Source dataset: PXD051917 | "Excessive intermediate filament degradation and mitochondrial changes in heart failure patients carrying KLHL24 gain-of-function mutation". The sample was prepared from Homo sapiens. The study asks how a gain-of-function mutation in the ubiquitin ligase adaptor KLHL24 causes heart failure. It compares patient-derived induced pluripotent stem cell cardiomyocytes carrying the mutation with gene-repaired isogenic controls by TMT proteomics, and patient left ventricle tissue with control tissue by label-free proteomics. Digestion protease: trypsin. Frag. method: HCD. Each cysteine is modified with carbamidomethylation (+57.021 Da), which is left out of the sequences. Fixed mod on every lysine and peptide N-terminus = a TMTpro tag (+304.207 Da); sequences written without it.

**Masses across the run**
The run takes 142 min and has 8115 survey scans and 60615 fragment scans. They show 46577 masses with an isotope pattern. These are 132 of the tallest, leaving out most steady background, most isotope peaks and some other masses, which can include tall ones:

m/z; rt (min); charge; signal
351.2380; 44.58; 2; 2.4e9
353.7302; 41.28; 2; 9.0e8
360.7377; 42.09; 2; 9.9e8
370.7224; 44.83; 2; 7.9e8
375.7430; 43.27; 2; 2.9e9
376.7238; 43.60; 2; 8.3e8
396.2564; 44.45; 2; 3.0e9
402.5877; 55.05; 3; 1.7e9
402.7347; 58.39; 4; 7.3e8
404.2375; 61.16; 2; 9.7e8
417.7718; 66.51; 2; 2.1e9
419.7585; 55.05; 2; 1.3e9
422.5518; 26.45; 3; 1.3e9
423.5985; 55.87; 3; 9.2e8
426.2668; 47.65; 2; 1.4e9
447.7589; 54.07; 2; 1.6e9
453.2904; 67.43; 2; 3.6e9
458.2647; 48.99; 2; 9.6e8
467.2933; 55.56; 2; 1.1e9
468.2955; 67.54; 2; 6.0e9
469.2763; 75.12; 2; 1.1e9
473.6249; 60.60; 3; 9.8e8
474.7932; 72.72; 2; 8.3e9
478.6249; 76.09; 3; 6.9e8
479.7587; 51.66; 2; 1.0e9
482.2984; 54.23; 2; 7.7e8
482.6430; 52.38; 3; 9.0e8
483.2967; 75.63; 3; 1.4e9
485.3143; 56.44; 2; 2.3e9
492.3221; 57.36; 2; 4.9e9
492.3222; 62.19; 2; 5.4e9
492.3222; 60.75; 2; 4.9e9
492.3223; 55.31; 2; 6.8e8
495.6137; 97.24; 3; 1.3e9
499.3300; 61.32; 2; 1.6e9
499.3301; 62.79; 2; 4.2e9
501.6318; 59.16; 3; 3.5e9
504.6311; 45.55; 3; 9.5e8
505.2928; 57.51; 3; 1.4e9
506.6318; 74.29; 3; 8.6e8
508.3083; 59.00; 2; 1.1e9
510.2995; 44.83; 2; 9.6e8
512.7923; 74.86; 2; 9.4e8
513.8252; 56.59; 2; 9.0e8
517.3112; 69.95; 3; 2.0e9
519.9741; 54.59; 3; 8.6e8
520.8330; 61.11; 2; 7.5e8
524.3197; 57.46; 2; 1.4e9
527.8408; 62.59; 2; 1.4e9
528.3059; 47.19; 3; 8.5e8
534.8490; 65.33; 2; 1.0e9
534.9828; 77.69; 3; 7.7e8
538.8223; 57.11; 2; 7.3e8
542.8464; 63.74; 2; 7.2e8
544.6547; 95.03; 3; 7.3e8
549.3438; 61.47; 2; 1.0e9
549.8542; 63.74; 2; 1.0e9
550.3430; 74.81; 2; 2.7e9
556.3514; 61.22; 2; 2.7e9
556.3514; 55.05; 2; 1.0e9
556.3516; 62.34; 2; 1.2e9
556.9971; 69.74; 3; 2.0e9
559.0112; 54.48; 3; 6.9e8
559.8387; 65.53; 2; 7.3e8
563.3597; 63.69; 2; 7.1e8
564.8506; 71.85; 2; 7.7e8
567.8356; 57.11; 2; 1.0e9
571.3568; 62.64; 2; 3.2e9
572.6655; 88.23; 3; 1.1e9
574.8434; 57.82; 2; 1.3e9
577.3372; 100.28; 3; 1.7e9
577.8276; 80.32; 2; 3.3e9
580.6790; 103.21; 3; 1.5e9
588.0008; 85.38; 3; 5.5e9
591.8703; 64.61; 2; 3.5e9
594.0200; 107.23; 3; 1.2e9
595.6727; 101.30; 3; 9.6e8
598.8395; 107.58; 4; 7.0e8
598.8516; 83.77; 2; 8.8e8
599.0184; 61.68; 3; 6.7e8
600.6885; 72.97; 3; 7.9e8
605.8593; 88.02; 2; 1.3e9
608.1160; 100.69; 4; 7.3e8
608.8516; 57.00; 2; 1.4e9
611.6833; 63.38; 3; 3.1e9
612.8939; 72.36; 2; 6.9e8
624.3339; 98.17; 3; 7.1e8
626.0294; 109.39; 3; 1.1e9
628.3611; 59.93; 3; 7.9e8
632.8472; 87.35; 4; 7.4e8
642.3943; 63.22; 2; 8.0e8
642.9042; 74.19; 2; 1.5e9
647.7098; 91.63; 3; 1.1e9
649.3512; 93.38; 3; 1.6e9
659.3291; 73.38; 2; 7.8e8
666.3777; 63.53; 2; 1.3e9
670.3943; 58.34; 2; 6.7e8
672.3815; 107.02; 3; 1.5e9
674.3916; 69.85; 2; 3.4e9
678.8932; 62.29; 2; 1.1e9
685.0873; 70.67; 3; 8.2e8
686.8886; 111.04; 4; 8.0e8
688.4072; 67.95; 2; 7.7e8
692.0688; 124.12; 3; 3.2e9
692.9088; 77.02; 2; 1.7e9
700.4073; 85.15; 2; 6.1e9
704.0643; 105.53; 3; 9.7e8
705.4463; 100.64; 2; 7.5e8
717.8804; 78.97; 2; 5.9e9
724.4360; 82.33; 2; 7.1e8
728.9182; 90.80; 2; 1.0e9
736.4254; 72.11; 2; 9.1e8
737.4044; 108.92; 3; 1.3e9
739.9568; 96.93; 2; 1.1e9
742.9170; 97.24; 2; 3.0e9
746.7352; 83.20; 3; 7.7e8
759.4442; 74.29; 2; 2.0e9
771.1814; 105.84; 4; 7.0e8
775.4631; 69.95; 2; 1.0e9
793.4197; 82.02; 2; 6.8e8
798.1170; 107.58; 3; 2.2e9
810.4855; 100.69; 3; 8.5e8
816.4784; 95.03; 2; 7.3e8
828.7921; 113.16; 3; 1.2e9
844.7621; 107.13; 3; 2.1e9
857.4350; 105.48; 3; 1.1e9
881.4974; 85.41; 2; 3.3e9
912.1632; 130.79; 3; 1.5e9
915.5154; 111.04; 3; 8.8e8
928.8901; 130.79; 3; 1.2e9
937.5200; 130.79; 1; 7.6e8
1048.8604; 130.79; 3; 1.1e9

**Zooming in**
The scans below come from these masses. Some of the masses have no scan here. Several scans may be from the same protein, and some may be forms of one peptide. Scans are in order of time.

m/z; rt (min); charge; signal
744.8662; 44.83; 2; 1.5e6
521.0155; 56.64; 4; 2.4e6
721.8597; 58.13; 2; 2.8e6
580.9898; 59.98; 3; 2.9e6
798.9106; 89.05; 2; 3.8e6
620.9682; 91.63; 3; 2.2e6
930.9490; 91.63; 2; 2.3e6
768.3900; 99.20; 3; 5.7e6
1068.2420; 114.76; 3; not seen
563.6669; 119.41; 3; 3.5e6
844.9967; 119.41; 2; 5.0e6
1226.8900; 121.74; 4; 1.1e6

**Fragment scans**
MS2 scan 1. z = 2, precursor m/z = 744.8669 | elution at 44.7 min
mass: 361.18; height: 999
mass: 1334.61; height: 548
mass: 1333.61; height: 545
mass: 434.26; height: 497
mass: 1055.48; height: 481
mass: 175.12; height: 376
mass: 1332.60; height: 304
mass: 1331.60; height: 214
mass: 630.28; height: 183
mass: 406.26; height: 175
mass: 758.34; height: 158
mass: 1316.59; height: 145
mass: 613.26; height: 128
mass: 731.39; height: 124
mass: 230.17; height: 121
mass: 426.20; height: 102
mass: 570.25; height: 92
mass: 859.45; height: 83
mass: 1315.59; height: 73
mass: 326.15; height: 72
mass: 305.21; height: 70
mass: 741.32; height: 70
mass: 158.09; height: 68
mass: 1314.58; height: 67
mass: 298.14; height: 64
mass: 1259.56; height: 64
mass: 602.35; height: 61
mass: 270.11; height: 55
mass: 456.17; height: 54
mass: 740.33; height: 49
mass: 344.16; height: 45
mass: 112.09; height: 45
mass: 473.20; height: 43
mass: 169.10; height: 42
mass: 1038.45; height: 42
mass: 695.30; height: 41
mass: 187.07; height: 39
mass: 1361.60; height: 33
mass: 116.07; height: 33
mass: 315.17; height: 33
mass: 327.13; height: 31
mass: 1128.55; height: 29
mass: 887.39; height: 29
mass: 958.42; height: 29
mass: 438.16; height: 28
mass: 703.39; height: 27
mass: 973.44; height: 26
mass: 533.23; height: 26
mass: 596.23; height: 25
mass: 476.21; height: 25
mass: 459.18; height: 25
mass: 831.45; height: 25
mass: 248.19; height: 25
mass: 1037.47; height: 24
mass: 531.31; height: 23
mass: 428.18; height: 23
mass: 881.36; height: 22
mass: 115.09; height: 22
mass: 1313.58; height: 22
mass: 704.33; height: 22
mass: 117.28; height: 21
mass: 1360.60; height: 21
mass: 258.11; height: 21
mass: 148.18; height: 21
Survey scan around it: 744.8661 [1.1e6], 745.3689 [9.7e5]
Likeliest peptide: EPAEQPGDGER
Confidence in the match: 99%
Ion assignments: 361.18 = y3 | 434.26 = b1 | 1055.48 = y10 | 175.12 = y1 | 630.28 = y6 | 406.26 = a1 | 758.34 = y7 | 613.26 = y6-17 | 731.39 = b4 | 426.20 = int PAEQ | 859.45 = b5 | 305.21 = cleaved tag | 741.32 = y7-17 | 158.09 = y1-17 | 298.14 = int PAE | 602.35 = b3 | 270.11 = int PGD | 456.17 = int PGDGE | 740.33 = y7-18 | 344.16 = y3-17 | 112.09 = Imm-R-17 | 169.10 = int PA | 1038.45 = y10-17 | 187.07 = int GE | 327.13 = int PGDG | 1128.55 = b8 | 887.39 = y8 | 958.42 = y9 | 703.39 = a4 | 533.23 = y5 | 476.21 = y4 | 459.18 = y4-17 | 831.45 = a5 | 1037.47 = y10-18 | 531.31 = b2 | 258.11 = int EQ

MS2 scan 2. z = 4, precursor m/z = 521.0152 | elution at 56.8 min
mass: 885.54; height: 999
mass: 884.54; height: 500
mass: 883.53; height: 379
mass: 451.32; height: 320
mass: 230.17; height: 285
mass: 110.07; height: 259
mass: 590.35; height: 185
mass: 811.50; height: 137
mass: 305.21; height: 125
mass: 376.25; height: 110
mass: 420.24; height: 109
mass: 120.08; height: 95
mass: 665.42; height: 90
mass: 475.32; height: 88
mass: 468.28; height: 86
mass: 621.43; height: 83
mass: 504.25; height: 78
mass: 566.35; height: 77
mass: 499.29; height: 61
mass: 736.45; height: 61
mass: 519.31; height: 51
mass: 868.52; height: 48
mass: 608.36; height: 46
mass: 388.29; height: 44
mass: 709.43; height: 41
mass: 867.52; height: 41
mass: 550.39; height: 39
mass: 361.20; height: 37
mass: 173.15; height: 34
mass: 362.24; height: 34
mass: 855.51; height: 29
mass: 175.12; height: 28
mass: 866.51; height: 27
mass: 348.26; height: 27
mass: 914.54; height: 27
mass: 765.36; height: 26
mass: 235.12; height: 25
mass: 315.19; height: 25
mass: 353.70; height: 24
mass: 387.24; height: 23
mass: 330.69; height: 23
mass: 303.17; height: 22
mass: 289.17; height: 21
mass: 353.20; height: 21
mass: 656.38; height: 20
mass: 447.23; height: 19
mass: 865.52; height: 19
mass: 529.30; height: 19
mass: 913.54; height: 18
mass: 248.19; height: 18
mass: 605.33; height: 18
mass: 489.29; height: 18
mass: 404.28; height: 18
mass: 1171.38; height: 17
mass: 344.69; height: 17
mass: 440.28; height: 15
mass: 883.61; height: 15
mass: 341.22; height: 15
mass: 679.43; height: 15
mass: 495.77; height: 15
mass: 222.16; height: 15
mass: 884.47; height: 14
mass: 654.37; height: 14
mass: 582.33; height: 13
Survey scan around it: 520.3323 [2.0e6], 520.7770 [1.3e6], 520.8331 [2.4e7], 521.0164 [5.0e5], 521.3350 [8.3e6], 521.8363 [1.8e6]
Likeliest peptide: GHPIPHGGMQGGFGGQSR
Confidence in the match: 90%
Ion assignments: 110.07 = Imm-H | 305.21 = cleaved tag | 120.08 = Imm-F | 504.25 = y5 | 499.29 = b2 | 709.43 = b4 | 362.24 = b1 | 175.12 = y1 | 765.36 = y8 | 315.19 = b6^3+ | 353.20 = b8^3+ | 447.23 = y4 | 529.30 = b8^2+

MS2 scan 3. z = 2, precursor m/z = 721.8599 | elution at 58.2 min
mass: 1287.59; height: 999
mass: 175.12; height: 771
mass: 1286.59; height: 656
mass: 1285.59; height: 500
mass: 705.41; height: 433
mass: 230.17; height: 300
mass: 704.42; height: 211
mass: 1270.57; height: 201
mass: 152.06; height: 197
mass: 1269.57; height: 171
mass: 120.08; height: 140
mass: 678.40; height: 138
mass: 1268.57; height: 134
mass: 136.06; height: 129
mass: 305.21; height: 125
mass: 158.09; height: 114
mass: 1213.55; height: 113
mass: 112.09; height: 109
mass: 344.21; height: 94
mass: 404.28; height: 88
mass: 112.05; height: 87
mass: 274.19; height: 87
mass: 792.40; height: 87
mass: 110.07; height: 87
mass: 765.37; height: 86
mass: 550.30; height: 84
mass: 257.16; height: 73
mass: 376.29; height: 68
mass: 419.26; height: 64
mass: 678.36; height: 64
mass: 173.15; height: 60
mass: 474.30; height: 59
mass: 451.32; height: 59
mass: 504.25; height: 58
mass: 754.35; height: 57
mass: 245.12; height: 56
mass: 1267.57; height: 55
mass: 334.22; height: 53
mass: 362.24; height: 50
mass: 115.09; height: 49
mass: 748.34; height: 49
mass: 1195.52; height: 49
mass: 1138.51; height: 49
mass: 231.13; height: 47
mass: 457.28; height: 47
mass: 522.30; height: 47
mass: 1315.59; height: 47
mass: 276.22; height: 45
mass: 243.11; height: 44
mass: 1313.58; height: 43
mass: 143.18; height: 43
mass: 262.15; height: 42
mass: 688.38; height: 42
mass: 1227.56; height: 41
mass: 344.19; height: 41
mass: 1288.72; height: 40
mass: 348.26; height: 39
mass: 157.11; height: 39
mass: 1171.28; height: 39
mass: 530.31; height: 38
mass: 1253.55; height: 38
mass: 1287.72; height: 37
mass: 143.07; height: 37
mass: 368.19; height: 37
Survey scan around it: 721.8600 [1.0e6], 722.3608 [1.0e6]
Relative to scan 2, the neutral mass is about 638.33 Da lighter. The peaks in common include scan 2's b1, y1, y5 and y8.
Likeliest peptide: GGMQGGFGGQSR
Confidence in the match: 99%
Ion assignments: 175.12 = y1 | 120.08 = Imm-F | 305.21 = cleaved tag | 158.09 = y1-17 | 112.09 = Imm-R-17 | 792.40 = b6 | 765.37 = y8 | 550.30 = b3 | 419.26 = b2 | 678.36 = b4 | 504.25 = y5 | 245.12 = y2-17 | 362.24 = b1 | 748.34 = y8-17 | 522.30 = a3 | 243.11 = int QGG | 262.15 = y2 | 157.11 = y1-18

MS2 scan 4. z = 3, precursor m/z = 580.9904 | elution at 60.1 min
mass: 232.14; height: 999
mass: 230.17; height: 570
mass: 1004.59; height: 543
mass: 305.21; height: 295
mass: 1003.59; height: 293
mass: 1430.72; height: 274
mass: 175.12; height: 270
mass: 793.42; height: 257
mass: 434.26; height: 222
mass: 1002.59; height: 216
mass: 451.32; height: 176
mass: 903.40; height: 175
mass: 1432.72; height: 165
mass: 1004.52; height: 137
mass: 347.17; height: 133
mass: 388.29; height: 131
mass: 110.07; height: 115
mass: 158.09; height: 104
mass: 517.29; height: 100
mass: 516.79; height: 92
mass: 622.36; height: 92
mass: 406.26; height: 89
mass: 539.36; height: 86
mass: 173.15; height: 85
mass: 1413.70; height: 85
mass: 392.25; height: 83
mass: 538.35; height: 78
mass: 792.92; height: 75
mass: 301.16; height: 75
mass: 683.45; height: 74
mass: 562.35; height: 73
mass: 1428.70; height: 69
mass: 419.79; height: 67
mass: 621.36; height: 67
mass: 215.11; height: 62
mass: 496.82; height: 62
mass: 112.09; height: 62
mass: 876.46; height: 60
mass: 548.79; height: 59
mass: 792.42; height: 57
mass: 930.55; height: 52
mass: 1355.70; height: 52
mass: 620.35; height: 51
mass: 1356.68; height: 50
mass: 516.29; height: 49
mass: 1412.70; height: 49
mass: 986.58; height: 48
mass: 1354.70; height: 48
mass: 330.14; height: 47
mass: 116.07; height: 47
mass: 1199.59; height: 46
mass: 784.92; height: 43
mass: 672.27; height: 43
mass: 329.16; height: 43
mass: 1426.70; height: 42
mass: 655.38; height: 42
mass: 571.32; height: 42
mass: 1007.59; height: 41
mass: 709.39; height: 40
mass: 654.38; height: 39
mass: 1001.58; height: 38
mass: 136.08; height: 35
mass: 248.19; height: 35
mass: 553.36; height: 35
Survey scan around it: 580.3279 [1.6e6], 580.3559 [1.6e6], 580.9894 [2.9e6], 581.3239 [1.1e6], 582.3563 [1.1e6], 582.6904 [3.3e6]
Likeliest peptide: TKPGICEN(deam)GR
Confidence in the match: 99%
Ion assignments: 232.14 = y2 | 305.21 = cleaved tag | 175.12 = y1 | 903.40 = y8 | 347.17 = y3 | 158.09 = y1-17 | 406.26 = b1 | 419.79 = b2^2+ | 215.11 = y2-17 | 496.82 = b4^2+ | 112.09 = Imm-R-17 | 330.14 = y3-17 | 672.27 = int PGICEN(deam) | 329.16 = y3-18 | 553.36 = b5^2+

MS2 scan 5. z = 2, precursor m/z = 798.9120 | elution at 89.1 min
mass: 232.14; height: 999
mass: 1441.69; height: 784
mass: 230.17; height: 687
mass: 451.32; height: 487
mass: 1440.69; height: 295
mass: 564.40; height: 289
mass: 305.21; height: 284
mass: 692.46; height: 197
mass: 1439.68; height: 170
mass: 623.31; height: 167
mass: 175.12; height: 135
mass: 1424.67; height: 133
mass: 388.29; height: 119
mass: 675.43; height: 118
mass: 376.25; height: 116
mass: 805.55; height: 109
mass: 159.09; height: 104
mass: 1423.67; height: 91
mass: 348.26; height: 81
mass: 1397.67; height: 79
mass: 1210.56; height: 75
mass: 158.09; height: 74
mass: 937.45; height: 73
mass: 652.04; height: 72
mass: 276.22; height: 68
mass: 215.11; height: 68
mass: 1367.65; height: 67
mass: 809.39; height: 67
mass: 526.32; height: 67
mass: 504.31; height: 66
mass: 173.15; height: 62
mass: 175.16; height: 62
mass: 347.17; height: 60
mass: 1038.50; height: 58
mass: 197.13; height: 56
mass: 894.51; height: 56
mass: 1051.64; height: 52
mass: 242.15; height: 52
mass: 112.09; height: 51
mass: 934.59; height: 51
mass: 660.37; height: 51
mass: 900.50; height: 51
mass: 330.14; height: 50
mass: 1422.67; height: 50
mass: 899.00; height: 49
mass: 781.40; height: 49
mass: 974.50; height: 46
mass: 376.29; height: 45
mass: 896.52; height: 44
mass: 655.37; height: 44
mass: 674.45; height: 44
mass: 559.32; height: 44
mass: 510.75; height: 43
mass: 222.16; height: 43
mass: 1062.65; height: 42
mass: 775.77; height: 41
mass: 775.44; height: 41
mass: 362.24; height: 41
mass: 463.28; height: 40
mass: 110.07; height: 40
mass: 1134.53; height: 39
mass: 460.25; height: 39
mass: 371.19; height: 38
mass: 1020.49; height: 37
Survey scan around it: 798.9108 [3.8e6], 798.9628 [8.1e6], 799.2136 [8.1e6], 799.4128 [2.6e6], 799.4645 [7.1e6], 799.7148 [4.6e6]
Likeliest peptide: GTCWQTVIDGR
Confidence in the match: 99%
Ion assignments: 232.14 = y2 | 305.21 = cleaved tag | 623.31 = b3 | 175.12 = y1 | 159.09 = Imm-W | 158.09 = y1-17 | 937.45 = b5 | 215.11 = y2-17 | 809.39 = b4 | 347.17 = y3 | 1038.50 = b6 | 112.09 = Imm-R-17 | 660.37 = y6 | 330.14 = y3-17 | 781.40 = a4 | 974.50 = y8 | 559.32 = y5 | 362.24 = b1 | 463.28 = b2 | 1134.53 = y9 | 460.25 = y4 | 1020.49 = b6-18
Another precursor seems to contribute: AQKDEEKM(ox)EIQEIQLK (4+, m/z 798.96): 451.32 = y1 | 504.31 = b2 | 564.40 = y2 | 692.46 = y3 | 805.55 = y4 | 934.59 = y5 | 1051.64 = b4 | 1062.65 = y6

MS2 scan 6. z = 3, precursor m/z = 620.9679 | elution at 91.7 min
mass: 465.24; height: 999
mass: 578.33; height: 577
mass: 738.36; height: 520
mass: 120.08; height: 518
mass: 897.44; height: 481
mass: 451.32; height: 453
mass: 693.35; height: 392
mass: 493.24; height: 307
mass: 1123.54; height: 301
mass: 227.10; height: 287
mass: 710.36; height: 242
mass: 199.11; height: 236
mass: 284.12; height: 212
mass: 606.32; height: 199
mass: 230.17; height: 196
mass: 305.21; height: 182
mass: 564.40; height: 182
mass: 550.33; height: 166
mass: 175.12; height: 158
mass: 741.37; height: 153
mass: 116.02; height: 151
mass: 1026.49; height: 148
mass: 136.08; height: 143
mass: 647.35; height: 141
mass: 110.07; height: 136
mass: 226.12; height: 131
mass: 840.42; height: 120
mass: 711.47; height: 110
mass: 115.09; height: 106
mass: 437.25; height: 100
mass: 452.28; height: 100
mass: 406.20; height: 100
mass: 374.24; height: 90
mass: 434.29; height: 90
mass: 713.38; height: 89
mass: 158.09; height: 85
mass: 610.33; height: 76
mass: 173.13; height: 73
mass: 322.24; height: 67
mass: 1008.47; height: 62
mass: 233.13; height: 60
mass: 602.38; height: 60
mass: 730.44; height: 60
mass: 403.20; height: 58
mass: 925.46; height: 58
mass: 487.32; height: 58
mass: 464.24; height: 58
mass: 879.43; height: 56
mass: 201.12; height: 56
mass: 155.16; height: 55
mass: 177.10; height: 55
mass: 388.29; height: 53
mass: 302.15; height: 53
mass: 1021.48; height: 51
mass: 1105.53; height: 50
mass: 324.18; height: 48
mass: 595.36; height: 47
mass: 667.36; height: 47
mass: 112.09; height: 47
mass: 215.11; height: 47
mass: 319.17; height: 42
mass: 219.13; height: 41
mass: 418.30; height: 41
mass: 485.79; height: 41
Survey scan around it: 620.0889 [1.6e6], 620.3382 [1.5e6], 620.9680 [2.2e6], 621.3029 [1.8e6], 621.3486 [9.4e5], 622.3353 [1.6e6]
Likeliest peptide: CLCPEGFSLSSSGR
Confidence in the match: 99%
Ion assignments: 465.24 = b1 | 578.33 = b2 | 738.36 = b3 | 120.08 = Imm-F | 897.44 = y9 | 693.35 = y7 | 493.24 = y5 | 1123.54 = y11 | 227.10 = int PE | 710.36 = a3 | 199.11 = int PE-28 | 284.12 = int PEG | 606.32 = y6 | 305.21 = cleaved tag | 550.33 = a2 | 175.12 = y1 | 1026.49 = y10 | 840.42 = y8 | 437.25 = a1 | 406.20 = y4 | 158.09 = y1-17 | 173.13 = int SL-28 | 1008.47 = y10-18 | 879.43 = y9-18 | 201.12 = int SL | 302.15 = y3-17 | 1021.48 = b6 | 1105.53 = y11-18 | 112.09 = Imm-R-17 | 215.11 = y2-17 | 319.17 = y3

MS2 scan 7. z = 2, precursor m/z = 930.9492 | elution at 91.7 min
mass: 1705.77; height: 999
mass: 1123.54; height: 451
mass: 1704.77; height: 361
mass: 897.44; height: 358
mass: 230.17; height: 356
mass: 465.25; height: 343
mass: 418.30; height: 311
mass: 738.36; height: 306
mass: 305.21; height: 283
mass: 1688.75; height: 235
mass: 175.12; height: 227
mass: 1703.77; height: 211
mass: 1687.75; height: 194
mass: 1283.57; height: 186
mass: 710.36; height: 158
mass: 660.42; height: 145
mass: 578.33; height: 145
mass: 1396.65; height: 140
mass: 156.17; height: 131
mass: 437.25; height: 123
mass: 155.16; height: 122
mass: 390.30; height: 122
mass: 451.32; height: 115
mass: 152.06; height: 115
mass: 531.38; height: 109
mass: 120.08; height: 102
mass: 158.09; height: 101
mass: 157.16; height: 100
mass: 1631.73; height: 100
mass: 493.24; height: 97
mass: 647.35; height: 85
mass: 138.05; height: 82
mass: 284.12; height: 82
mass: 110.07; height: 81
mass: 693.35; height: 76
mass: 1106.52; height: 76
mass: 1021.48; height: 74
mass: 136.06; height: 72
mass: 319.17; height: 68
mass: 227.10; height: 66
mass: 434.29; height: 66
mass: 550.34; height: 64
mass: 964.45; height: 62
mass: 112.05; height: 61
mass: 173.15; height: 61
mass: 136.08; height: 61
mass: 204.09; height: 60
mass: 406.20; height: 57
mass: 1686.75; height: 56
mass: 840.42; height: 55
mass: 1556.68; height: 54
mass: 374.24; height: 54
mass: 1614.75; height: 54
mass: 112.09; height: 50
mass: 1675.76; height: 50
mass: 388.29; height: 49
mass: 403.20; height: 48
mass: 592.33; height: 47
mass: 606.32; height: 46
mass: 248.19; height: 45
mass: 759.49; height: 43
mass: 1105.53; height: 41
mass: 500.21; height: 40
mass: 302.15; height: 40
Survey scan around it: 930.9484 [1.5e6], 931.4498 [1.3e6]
The same neutral mass as scan 6, at another charge and at about the same time. The peaks in common include that scan's y3, y4, y5, y6, y7, y8, y9 and y11.
Likeliest peptide: CLCPEGFSLSSSGR
Confidence in the match: 99%
Ion assignments: 1123.54 = y11 | 897.44 = y9 | 465.25 = b1 | 738.36 = b3 | 305.21 = cleaved tag | 175.12 = y1 | 1283.57 = y12 | 710.36 = a3 | 578.33 = b2 | 1396.65 = y13 | 437.25 = a1 | 120.08 = Imm-F | 158.09 = y1-17 | 493.24 = y5 | 284.12 = int PEG | 693.35 = y7 | 1106.52 = y11-17 | 1021.48 = b6 | 319.17 = y3 | 550.34 = a2 | 964.45 = b5 | 406.20 = y4 | 840.42 = y8 | 112.09 = Imm-R-17 | 606.32 = y6 | 1105.53 = y11-18 | 500.21 = int LCPE | 302.15 = y3-17

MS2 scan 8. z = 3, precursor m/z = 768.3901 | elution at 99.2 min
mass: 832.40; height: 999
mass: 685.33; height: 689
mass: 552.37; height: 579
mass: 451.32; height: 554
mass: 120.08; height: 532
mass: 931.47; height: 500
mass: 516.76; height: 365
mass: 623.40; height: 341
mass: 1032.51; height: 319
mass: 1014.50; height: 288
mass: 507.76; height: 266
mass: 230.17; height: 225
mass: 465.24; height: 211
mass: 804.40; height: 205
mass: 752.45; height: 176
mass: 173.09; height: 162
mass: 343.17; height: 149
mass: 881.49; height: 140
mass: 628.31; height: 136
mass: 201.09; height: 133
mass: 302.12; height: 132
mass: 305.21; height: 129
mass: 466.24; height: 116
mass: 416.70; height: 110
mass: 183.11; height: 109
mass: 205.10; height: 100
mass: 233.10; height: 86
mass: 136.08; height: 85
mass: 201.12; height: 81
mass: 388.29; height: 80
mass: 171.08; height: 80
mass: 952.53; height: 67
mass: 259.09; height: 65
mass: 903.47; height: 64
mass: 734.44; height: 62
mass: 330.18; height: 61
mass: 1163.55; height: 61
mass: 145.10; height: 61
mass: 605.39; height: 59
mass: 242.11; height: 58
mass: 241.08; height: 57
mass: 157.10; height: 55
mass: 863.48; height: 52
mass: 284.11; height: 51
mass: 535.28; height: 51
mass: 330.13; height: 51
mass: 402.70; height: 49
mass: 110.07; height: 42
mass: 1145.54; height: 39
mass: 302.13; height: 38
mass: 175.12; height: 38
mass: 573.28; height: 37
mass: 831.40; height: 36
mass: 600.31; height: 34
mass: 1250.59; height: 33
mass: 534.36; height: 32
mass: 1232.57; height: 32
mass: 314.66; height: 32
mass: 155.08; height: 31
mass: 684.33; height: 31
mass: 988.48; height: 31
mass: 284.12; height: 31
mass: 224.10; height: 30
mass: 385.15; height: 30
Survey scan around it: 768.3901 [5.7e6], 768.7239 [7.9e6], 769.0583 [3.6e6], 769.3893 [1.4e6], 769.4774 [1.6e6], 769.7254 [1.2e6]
Likeliest peptide: CYGFVTMSTAEEATK
Confidence in the match: 99%
Ion assignments: 832.40 = b4 | 685.33 = b3 | 552.37 = y2 | 451.32 = y1 | 120.08 = Imm-F | 931.47 = b5 | 623.40 = y3 | 1032.51 = b6 | 1014.50 = b6-18 | 465.24 = b1 | 804.40 = a4 | 752.45 = y4 | 173.09 = int TA | 881.49 = y5 | 628.31 = b2 | 201.09 = int AE | 305.21 = cleaved tag | 183.11 = int VT-18 | 205.10 = int TM-28 | 233.10 = int TM | 136.08 = Imm-Y | 201.12 = int VT | 952.53 = y6 | 259.09 = int EE | 903.47 = a5 | 734.44 = y4-18 | 1163.55 = b7 | 145.10 = int TA-28 | 605.39 = y3-18 | 241.08 = int EE-18 | 863.48 = y5-18 | 330.13 = int AEE | 1145.54 = b7-18 | 302.13 = int TAE | 600.31 = a2 | 1250.59 = b8 | 534.36 = y2-18 | 1232.57 = b8-18 | 155.08 = int TA-18 | 284.12 = int TAE-18

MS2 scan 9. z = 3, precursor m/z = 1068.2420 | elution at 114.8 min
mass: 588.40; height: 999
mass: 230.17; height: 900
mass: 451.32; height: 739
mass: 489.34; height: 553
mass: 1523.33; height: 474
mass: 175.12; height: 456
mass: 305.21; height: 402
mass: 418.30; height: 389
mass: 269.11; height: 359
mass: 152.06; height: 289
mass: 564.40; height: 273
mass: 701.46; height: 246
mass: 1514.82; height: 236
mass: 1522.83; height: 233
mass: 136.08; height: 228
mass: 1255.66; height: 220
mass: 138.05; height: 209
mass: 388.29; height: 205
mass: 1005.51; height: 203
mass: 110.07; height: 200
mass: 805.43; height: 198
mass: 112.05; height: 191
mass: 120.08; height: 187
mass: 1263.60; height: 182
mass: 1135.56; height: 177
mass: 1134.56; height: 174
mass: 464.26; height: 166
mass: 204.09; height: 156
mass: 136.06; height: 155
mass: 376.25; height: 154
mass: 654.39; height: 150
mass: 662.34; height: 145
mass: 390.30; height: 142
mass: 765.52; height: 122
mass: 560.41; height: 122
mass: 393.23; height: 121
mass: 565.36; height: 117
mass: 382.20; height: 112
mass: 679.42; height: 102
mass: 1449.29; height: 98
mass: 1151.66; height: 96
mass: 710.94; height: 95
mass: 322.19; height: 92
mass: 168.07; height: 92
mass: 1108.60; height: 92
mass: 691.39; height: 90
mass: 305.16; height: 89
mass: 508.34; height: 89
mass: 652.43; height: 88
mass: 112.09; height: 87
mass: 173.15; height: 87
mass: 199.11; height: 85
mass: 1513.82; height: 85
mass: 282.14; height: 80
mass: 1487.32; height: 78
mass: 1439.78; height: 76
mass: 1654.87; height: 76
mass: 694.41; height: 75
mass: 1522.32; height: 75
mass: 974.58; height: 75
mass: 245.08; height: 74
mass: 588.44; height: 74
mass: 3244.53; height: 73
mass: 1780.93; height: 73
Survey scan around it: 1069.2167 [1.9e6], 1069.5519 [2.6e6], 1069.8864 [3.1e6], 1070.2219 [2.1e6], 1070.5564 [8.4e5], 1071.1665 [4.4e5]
Likeliest peptide: IAVPTTSGTGSETTGVAIFDYEHLK
Confidence in the match: 90%
Ion assignments: 588.40 = b3 | 451.32 = y1 | 489.34 = b2 | 305.21 = cleaved tag | 418.30 = b1 | 564.40 = y2 | 701.46 = y3 | 136.08 = Imm-Y | 1255.66 = y7 | 110.07 = Imm-H | 120.08 = Imm-F | 390.30 = a1 | 560.41 = a3 | 1108.60 = y6 | 1439.78 = y9 | 974.58 = b7 | 1780.93 = y13-17

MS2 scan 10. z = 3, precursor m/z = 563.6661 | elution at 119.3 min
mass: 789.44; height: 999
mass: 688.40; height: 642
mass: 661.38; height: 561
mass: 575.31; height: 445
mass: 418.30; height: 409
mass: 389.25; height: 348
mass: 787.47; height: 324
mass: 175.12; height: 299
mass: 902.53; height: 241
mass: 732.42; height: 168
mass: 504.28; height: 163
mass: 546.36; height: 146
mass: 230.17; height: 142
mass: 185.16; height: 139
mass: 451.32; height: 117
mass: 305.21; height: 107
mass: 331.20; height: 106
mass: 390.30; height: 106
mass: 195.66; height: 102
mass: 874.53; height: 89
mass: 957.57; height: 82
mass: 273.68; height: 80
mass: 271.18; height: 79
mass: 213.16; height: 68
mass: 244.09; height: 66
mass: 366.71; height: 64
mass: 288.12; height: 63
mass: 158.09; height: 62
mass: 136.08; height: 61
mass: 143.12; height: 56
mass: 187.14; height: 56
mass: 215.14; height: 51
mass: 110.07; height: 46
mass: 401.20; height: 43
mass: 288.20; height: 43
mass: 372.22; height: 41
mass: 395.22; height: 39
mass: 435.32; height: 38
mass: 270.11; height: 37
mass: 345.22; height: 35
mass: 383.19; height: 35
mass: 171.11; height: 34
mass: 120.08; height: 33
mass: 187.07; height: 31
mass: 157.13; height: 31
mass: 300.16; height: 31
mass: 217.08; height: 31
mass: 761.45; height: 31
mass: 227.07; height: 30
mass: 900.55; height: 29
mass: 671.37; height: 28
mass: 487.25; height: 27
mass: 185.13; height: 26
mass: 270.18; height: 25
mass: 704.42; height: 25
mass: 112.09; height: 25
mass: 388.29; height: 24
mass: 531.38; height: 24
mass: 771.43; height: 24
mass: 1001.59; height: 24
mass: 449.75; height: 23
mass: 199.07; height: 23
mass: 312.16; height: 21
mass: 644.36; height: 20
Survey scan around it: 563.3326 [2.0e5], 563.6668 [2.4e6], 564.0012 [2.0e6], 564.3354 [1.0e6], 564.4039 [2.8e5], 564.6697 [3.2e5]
Likeliest peptide: IQDAGLVLADTLR
Confidence in the match: 99%
Ion assignments: 789.44 = b5 | 688.40 = y6 | 661.38 = b3 | 575.31 = y5 | 418.30 = b1 | 389.25 = y3 | 787.47 = y7 | 175.12 = y1 | 902.53 = b6 | 732.42 = b4 | 504.28 = y4 | 546.36 = b2 | 185.16 = int LV-28 | 305.21 = cleaved tag | 390.30 = a1 | 874.53 = a6 | 957.57 = y9 | 271.18 = y2-17 | 213.16 = int LV | 244.09 = int QD | 288.12 = int ADT | 158.09 = y1-17 | 143.12 = int GL-28 | 187.14 = int TL-28 | 215.14 = int TL | 401.20 = int LADT | 288.20 = y2 | 372.22 = y3-17 | 270.11 = int ADT-18 | 171.11 = int GL | 187.07 = int DA | 157.13 = int LA-28 | 300.16 = int LAD | 217.08 = int DT | 761.45 = a5 | 900.55 = y8 | 671.37 = y6-17 | 487.25 = y4-17 | 185.13 = int LA | 270.18 = int GLV | 704.42 = a4 | 112.09 = Imm-R-17 | 771.43 = b5-18 | 1001.59 = b7 | 199.07 = int DT-18 | 644.36 = b3-17

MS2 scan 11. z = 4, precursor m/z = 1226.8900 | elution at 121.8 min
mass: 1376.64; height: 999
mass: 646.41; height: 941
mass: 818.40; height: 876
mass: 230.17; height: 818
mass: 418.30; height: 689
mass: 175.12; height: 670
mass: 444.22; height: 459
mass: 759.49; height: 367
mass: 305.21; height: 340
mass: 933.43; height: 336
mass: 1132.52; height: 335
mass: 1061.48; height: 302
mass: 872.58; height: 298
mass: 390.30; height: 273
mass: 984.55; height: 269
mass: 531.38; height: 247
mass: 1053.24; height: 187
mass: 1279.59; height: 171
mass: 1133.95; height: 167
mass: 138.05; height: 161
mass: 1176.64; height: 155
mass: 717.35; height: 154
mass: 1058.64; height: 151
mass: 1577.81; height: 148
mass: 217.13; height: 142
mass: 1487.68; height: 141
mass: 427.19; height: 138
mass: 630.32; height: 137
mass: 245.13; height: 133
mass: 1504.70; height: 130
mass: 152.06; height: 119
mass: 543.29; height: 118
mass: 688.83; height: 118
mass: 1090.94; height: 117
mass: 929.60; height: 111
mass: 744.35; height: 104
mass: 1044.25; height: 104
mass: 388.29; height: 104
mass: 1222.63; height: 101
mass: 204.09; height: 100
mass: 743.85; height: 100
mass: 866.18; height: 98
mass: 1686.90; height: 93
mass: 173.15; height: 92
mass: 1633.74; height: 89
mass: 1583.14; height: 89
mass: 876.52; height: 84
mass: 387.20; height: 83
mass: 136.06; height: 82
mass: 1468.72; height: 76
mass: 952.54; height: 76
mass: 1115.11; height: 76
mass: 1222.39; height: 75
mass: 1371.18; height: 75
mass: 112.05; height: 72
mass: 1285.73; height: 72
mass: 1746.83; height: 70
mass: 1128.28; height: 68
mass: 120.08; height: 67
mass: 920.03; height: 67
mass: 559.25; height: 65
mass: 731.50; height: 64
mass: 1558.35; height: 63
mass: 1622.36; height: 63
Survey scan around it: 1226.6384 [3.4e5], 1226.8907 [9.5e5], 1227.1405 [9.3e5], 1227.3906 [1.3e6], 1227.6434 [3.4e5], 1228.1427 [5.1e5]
Likeliest peptide: ILDILGETCKSEPVKEESSELEQPFAQDTSSVGPDR as its M+1 isotope
Confidence in the match: 99%
Ion assignments: 1376.64 = y13 | 646.41 = b3 | 818.40 = y8 | 418.30 = b1 | 175.12 = y1 | 444.22 = y4 | 759.49 = b4 | 305.21 = cleaved tag | 933.43 = y9 | 1132.52 = y11 | 1061.48 = y10 | 872.58 = b5 | 390.30 = a1 | 984.55 = b12^2+ | 531.38 = b2 | 1053.24 = b20^3+ | 1279.59 = y12 | 1133.95 = b22^3+ | 1176.64 = b23^3+ | 717.35 = y7 | 1058.64 = b7 | 217.13 = int PF-28 | 1487.68 = y14-17 | 427.19 = y4-17 | 630.32 = y6 | 245.13 = int PF | 1504.70 = y14 | 543.29 = y5 | 688.83 = y13^2+ | 1090.94 = b21^3+ | 929.60 = b6 | 744.35 = y14-17^2+ | 1222.63 = precursor-17^4+ M+1 | 743.85 = y14-18^2+ | 866.18 = b15^3+ | 1633.74 = y15 | 876.52 = b10^2+ | 387.20 = y3 | 1468.72 = y24^2+ | 1222.39 = precursor-17^4+ | 1746.83 = y16 | 120.08 = Imm-F | 920.03 = b11^2+ | 559.25 = int PFAQD | 731.50 = a4

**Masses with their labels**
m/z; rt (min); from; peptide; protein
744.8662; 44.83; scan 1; EPAEQPGDGER; SAFB (or a close relative)
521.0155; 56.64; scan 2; GHPIPHGGMQGGFGGQSR; SAFB
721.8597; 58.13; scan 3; GGMQGGFGGQSR; SAFB
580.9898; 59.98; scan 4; TKPGICEN(deam)GR; FBN1 (or a close relative)
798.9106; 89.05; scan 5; GTCWQTVIDGR; FBN1
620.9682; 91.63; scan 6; CLCPEGFSLSSSGR; FBN1
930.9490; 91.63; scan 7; CLCPEGFSLSSSGR; FBN1
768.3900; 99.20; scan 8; CYGFVTMSTAEEATK; SAFB
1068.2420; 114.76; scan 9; IAVPTTSGTGSETTGVAIFDYEHLK; ADHFE1
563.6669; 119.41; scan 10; IQDAGLVLADTLR; ADHFE1
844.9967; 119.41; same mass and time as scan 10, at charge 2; IQDAGLVLADTLR; ADHFE1
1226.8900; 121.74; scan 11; ILDILGETCKSEPVKEESSELEQPFAQDTSSVGPDR as its M+1 isotope; SAFB (or a close relative)

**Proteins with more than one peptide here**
- Scans 1, 2, 3, 8 and 11: 5 peptides of Scaffold attachment factor B1 (SAFB, Q15424). These scans cover residues 217-252, 296-306, 448-462 and 885-902 of its 915 residues. 2 of the peptides could also come from a close relative.
- Scans 4, 5, 6 and 7: 3 peptides of Fibrillin-1 (FBN1, P35555). These scans cover residues 851-861, 2038-2051 and 2297-2306 of its 2871 residues. 1 of the peptides could also come from a close relative.
- Scans 9 and 10: 2 peptides of Hydroxyacid-oxoacid transhydrogenase, mitochondrial (ADHFE1, Q8IWW8). These scans cover residues 182-206 and 396-408 of its 467 residues.